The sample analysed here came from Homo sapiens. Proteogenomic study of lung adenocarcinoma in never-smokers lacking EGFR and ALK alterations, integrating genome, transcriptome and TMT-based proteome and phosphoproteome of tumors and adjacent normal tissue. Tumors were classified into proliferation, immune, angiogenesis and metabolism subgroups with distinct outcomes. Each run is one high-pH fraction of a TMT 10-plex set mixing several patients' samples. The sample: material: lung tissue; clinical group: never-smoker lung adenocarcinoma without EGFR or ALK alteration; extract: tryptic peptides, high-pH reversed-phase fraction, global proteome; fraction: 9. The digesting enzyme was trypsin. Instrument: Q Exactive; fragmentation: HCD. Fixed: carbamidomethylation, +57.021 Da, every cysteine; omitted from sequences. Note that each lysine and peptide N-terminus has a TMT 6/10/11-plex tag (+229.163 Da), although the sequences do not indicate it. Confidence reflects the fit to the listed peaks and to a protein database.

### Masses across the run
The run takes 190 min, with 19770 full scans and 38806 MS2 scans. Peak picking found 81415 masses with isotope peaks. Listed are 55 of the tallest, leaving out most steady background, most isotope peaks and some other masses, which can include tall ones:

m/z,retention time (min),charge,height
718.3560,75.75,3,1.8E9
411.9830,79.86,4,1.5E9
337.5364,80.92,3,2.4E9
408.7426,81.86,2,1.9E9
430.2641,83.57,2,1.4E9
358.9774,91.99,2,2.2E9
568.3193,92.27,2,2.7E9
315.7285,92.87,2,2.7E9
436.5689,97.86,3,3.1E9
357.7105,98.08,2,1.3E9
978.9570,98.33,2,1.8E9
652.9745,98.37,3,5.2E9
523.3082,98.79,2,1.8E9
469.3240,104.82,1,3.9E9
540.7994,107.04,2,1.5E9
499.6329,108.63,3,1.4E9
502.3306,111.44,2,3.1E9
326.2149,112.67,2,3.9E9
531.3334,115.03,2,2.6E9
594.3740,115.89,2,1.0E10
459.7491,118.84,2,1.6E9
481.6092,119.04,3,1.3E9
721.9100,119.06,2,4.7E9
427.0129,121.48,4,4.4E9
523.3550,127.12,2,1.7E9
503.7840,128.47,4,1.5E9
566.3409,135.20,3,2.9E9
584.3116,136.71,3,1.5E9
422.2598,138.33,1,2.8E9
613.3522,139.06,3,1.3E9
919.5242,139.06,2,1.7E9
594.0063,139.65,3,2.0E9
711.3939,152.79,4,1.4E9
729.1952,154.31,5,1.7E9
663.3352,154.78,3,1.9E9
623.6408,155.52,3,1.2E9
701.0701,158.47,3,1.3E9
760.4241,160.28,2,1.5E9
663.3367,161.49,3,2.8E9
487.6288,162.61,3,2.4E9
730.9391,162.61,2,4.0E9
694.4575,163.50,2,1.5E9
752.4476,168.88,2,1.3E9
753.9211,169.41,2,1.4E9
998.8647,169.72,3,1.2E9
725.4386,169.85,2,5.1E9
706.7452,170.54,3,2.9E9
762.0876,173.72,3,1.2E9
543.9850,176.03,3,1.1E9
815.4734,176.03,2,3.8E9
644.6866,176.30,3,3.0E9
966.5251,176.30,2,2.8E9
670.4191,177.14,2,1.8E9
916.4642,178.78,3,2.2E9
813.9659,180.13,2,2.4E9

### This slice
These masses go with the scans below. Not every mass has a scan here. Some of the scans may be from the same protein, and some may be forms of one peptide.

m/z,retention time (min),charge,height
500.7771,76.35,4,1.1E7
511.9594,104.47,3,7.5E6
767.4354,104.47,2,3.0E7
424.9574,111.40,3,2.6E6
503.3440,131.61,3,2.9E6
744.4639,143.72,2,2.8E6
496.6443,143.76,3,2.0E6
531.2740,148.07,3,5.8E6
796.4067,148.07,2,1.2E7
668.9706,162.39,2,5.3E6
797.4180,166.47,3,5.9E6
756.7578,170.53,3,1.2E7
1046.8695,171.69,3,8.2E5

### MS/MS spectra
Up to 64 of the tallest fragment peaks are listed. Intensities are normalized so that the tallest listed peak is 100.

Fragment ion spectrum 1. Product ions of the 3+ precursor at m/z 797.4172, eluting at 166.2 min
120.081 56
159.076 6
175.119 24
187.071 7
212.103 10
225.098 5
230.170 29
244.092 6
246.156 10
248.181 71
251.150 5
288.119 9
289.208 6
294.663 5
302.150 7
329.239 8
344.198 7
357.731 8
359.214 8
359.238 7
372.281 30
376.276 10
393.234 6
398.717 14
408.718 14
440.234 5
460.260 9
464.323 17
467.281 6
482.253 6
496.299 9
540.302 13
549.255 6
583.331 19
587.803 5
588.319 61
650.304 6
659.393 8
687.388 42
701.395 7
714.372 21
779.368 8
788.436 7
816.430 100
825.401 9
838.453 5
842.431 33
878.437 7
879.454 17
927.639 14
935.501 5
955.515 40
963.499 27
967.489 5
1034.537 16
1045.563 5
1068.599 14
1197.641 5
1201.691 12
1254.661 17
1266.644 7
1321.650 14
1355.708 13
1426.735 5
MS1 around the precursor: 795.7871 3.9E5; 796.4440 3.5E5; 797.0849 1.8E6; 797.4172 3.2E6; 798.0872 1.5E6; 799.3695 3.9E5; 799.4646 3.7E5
Matched peaks:
imm. F 120.081
TG internal 159.076
y1 175.119
GE internal 187.071
SH internal 225.098
whole tag 230.170
y2 246.156
HI internal 251.150
TGE internal 288.119
b1 359.214
y3 359.238
b2 460.260
y4 496.299
y5 583.331
b3 588.319
a4 659.393
b4 687.388
y6 714.372
a5 788.436
b5 816.430
y7-17 825.401
y7 842.431
a6 935.501
y8 955.515
b6 963.499
b7 1034.537
y9 1068.599
y10 1197.641
y11 1254.661
b10 1321.650
y12 1355.708
y13 1426.735
Suggested sequence: ETQVEFATGEILQMSHIAR selected as M+1
Posterior probability: 99%
Alternative assignments: nothing close
From: Hemicentin-1 (HMCN1, Q96RW7)

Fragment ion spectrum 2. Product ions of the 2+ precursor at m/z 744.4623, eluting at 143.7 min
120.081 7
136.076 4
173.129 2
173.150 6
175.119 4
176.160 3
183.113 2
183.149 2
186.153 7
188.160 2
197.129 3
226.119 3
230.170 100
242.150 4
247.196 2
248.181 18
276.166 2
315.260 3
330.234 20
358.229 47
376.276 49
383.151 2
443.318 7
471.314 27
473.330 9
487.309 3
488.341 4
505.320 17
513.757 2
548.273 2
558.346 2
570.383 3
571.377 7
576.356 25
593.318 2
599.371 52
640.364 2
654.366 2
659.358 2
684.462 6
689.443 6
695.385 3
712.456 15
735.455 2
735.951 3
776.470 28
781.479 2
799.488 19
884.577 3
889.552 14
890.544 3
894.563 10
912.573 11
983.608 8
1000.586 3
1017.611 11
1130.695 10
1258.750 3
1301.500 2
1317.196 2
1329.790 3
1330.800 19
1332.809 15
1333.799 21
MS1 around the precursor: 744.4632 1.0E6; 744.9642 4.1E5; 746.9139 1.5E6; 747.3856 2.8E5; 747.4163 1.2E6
Matched peaks:
whole tag 230.170
LQ internal 242.150
a1 330.234
b1 358.229
y1 376.276
a2 443.318
b2 471.314
y2-18 487.309
y2 505.320
y3-18 558.346
a3 571.377
y3 576.356
b3 599.371
a4 684.462
y4 689.443
b4 712.456
prec-18^2+ 735.455
prec-17^2+ 735.951
y5 776.470
b5-18 781.479
b5 799.488
a6 884.577
y6 889.552
b6-18 894.563
b6 912.573
b7 983.608
y7-17 1000.586
y7 1017.611
y8 1130.695
Suggested sequence: QLQISIAEK
Posterior probability: 99%
Alternative assignments: nothing close
From: Hemicentin-1 (HMCN1, Q96RW7)

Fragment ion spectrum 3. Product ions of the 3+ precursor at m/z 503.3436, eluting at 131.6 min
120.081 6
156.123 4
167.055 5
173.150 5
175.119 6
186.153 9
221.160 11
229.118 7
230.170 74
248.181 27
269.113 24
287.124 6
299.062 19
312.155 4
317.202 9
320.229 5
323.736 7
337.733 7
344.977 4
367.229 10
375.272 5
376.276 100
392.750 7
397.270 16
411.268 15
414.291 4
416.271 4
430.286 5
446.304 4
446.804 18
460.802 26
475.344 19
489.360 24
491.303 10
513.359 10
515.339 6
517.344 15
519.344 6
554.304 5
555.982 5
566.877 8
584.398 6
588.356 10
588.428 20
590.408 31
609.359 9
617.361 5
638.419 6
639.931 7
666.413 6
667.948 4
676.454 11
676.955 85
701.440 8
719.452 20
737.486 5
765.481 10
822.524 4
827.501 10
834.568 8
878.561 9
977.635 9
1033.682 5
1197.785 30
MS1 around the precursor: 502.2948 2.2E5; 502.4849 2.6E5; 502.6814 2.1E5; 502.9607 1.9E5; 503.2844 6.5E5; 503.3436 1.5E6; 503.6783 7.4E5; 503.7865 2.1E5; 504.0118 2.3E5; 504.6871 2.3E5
Matched peaks:
imm. F 120.081
whole tag 230.170
b1 317.202
b2^2+ 337.733
y1 376.276
b3^2+ 411.268
b4^2+ 460.802
y2 475.344
b5^2+ 517.344
b6^2+ 566.877
y3 588.428
y5 834.568
b5 1033.682
Suggested sequence: SKFVLVK
Posterior probability: 99%
Alternative assignments: nothing close
From: Endoplasmic reticulum resident protein 29 (ERP29, P30040)

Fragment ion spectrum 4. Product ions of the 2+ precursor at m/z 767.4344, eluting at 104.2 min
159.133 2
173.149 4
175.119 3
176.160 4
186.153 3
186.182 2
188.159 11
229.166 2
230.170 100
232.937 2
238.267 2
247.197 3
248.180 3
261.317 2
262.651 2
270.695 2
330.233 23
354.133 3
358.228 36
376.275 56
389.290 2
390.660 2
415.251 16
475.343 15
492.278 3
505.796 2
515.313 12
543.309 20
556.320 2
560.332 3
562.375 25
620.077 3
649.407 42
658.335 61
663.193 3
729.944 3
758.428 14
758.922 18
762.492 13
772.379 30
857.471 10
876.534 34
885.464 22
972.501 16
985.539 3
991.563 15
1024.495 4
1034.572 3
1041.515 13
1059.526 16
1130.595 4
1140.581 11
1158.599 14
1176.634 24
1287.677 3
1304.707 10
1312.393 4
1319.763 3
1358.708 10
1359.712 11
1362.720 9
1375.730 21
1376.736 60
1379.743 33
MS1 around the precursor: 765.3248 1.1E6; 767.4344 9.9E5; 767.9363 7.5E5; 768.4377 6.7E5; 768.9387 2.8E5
Matched peaks:
whole tag 230.170
a1 330.233
b1 358.228
y1 376.275
b2 415.251
y2 475.343
a3 515.313
b3 543.309
y3 562.375
y4 649.407
b4 658.335
prec-18^2+ 758.428
prec-17^2+ 758.922
y5 762.492
b5 772.379
a6 857.471
y6 876.534
b6 885.464
b7 972.501
y7 991.563
b8-18 1041.515
b8 1059.526
a9 1130.595
b9-18 1140.581
b9 1158.599
y9 1176.634
Suggested sequence: QGQDNLSSVK
Posterior probability: 99%
Alternative assignments: nothing close
From: Endoplasmic reticulum resident protein 29 (ERP29, P30040)

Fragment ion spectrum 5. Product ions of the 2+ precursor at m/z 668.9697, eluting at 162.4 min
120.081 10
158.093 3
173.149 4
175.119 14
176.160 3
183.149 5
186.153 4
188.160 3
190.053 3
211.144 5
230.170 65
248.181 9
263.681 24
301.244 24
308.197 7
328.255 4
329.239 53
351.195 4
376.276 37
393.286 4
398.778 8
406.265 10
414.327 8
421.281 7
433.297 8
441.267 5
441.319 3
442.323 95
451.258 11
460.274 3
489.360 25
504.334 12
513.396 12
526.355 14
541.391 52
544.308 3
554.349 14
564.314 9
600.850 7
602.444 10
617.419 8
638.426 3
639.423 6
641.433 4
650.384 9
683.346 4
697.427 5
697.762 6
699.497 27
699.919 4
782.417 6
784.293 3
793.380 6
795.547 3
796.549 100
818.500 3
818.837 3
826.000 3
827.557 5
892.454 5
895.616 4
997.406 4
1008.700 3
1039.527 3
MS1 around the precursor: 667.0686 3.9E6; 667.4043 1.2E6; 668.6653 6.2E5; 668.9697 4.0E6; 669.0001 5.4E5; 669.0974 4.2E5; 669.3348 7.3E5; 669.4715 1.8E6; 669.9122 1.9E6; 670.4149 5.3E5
Matched peaks:
PI-28 internal 183.149
PI internal 211.144
whole tag 230.170
a1 301.244
PPI internal 308.197
b1 329.239
y1 376.276
y5^2+ 398.778
a2 414.327
PPII internal 421.281
b2 442.323
y2 489.360
a3 513.396
b3 541.391
y3 602.444
y4 699.497
y5 796.549
y6 895.616
y7 1008.700
Suggested sequence: VLVPPIIK
Posterior probability: 99%
Alternative assignments: nothing close
From: Hemicentin-1 (HMCN1, Q96RW7)

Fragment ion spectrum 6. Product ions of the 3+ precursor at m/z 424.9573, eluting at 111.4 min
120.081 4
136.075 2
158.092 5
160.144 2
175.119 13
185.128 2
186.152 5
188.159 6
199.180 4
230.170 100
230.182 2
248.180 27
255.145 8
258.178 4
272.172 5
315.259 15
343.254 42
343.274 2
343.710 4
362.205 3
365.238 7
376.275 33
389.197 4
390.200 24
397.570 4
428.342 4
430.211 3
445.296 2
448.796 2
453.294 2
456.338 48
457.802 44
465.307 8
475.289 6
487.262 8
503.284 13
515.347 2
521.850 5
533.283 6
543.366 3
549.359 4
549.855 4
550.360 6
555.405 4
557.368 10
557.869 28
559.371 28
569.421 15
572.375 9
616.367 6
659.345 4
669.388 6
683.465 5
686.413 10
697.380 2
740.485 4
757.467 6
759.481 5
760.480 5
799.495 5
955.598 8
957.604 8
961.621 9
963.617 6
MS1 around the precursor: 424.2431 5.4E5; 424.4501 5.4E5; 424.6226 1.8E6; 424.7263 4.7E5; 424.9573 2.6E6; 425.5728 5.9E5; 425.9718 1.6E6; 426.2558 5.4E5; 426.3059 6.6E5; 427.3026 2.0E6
Matched peaks:
whole tag 230.170
y2-17^2+ 258.178
a1 315.259
b1 343.254
y4-17^2+ 343.710
y1 376.275
a2 428.342
b6^2+ 448.796
b2 456.338
y6^2+ 465.307
y2-17 515.347
b3 569.421
y3-17 572.375
b4 683.465
y4-17 686.413
b5 740.485
y5-17 799.495
Suggested sequence: ILLNGRK selected as M+1
Posterior probability: 99%
Alternative assignments: nothing close
From: Hemicentin-1 (HMCN1, Q96RW7)

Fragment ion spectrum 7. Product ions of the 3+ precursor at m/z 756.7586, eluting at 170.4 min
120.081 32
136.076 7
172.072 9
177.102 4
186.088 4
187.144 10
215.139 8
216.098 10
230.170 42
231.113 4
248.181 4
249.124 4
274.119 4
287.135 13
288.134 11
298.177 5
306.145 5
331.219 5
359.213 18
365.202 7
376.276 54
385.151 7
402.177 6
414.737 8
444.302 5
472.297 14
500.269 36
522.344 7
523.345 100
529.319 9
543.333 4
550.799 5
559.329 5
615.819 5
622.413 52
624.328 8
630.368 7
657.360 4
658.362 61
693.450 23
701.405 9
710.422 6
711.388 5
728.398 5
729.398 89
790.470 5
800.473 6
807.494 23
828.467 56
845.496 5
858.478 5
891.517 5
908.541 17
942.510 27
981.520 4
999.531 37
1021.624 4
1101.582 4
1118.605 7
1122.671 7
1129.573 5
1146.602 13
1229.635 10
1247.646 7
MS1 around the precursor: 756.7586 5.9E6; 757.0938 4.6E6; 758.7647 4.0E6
Matched peaks:
imm. F 120.081
NG internal 172.072
NA internal 186.088
TL-28 internal 187.144
TL internal 215.139
TN internal 216.098
whole tag 230.170
FT-18 internal 231.113
FT internal 249.124
TNA internal 287.135
GFT-18 internal 288.134
GFT internal 306.145
a1 331.219
b1 359.213
y1 376.276
a2 444.302
b2 472.297
y2 523.345
b3 529.319
y3 622.413
a4 630.368
b4 658.362
y4 693.450
a5 701.405
b5-18 711.388
b5 729.398
y5-17 790.470
a6 800.473
y5 807.494
b6 828.467
y6-17 891.517
y6 908.541
b7 942.510
b8-18 981.520
b8 999.531
y7 1021.624
a9 1118.605
y8 1122.671
b9-17 1129.573
b9 1146.602
b10-18 1229.635
b10 1247.646
Suggested sequence: EIGEAVNGFTLTNAVFK
Posterior probability: 99%
Alternative assignments: nothing close
From: Hemicentin-1 (HMCN1, Q96RW7)

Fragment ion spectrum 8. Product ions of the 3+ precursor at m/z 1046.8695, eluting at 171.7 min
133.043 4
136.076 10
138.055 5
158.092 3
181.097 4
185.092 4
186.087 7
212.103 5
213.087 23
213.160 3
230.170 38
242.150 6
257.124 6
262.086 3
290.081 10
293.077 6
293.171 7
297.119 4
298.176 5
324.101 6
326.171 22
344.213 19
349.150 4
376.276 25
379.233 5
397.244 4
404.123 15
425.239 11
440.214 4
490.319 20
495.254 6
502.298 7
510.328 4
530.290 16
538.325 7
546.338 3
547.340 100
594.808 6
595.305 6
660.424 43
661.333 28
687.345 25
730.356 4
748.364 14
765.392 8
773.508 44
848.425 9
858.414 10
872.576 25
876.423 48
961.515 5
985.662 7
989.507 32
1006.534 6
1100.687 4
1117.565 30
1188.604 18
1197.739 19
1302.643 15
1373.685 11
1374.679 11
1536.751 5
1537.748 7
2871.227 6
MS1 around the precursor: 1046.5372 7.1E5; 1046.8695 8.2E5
Matched peaks: no assignments
Suggested sequence: unknown

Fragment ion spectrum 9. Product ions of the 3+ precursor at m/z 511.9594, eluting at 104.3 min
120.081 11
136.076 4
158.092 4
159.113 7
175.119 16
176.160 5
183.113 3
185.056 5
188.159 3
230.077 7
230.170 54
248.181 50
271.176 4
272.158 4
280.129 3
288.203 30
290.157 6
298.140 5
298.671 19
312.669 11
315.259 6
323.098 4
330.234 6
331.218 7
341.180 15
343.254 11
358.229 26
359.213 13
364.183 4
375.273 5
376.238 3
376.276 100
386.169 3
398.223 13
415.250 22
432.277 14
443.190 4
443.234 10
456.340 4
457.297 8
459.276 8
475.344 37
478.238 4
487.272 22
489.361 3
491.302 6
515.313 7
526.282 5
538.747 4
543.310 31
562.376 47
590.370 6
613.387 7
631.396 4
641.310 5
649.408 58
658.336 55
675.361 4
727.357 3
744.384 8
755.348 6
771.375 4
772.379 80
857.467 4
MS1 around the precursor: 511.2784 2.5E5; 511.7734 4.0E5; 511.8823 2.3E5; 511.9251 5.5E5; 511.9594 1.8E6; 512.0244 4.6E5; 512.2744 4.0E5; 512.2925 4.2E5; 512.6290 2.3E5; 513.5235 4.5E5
The same neutral mass as scan 4, at another charge and at about the same time. Recurring here: that scan's b2, b3, b4, b5, y1, y2, y3 and y4.
Matched peaks:
DN internal 230.077
whole tag 230.170
a1 330.234
b1 358.229
y1 376.276
b2-17 398.223
b2 415.250
y2 475.344
a3 515.313
b3-17 526.282
b3 543.310
y3 562.376
y4-18 631.396
b4-17 641.310
y4 649.408
b4 658.336
a5 744.384
b5-17 755.348
b5 772.379
Suggested sequence: QGQDNLSSVK
Posterior probability: 99%
Alternative assignments: nothing close
From: Endoplasmic reticulum resident protein 29 (ERP29, P30040)

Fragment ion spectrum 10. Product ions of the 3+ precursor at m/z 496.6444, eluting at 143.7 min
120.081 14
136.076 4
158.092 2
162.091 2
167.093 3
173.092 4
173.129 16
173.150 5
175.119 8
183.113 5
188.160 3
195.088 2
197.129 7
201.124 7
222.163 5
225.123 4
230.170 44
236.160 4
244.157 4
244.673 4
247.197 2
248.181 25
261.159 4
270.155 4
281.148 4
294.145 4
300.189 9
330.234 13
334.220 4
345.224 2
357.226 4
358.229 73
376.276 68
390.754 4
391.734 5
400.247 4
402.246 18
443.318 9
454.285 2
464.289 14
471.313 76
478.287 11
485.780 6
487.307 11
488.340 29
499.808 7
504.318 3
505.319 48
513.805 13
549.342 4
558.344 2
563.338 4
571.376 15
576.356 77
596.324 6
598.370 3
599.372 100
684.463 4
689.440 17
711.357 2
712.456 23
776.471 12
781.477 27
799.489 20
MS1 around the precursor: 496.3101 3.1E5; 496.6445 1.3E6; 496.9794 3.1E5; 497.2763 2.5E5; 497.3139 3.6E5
The same neutral mass as scan 2, at another charge and at about the same time. Recurring here: scan 2's b3, b4, b5, y1, y2, y3, y4 and y5.
Matched peaks:
IS-28 internal 173.129
IS-18 internal 183.113
IS internal 201.124
whole tag 230.170
y2-18^2+ 244.157
a1 330.234
y4^2+ 345.224
b1 358.229
y1 376.276
a2 443.318
b2-17 454.285
b2 471.313
y2-18 487.307
y2 505.319
y3-18 558.344
a3 571.376
y3 576.356
b3 599.372
a4 684.463
y4 689.440
b4 712.456
y5 776.471
b5-18 781.477
b5 799.489
Suggested sequence: QLQISIAEK
Posterior probability: 99%
Alternative assignments: nothing close
From: Hemicentin-1 (HMCN1, Q96RW7)

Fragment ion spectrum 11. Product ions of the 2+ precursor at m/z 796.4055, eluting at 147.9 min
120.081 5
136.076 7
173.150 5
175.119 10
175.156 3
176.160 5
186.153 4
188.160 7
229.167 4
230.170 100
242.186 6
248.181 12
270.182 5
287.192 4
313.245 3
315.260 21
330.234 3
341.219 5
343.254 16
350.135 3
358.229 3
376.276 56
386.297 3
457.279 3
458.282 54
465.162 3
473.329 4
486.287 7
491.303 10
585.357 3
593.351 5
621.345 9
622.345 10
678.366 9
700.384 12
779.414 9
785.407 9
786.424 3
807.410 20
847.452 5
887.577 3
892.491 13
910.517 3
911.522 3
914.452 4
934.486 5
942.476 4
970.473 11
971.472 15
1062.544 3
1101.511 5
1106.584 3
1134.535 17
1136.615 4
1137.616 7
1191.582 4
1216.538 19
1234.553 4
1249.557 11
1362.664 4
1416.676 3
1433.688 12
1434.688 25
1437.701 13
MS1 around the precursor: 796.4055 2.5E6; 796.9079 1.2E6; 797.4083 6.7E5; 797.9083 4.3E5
Matched peaks:
imm. Y 136.076
whole tag 230.170
a1 315.260
b1 343.254
YGE internal 350.135
y1 376.276
b2 458.282
DYGE internal 465.162
y2 491.303
a3 593.351
b3 621.345
y3 622.345
b4 678.366
a5 779.414
y4 785.407
b5 807.410
y5 914.452
a6 942.476
b6 970.473
y6 971.472
b7 1101.511
y7 1134.535
b8 1216.538
y8 1249.557
Suggested sequence: IDYGEYMDK
Posterior probability: 99%
Alternative assignments: nothing close
From: Single-stranded DNA-binding protein, mitochondrial (SSBP1, Q04837)

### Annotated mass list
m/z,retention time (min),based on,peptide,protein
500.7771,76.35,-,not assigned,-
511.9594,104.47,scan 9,QGQDNLSSVK,ERP29
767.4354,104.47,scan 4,QGQDNLSSVK,ERP29
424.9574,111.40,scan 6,ILLNGRK selected as M+1,HMCN1
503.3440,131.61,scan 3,SKFVLVK,ERP29
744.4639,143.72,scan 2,QLQISIAEK,HMCN1
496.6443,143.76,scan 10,QLQISIAEK,HMCN1
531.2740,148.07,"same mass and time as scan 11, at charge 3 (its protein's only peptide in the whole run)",IDYGEYMDK,SSBP1 (rests on one peptide)
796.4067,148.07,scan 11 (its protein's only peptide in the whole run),IDYGEYMDK,SSBP1 (rests on one peptide)
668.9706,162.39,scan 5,VLVPPIIK,HMCN1
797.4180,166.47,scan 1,ETQVEFATGEILQMSHIAR selected as M+1,HMCN1
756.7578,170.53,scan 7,EIGEAVNGFTLTNAVFK,HMCN1
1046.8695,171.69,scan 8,not assigned,-

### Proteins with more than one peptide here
- Scans 1, 2, 5, 6, 7 and 10: 5 peptides of Hemicentin-1 (HMCN1, Q96RW7). These scans cover residues 1783-1789, 2253-2261, 2865-2872, 4940-4956 and 4958-4976 of its 5635 residues.
- Scans 3, 4 and 9: 2 peptides of Endoplasmic reticulum resident protein 29 (ERP29, P30040). These scans cover residues 53-59 and 183-192 of its 261 residues.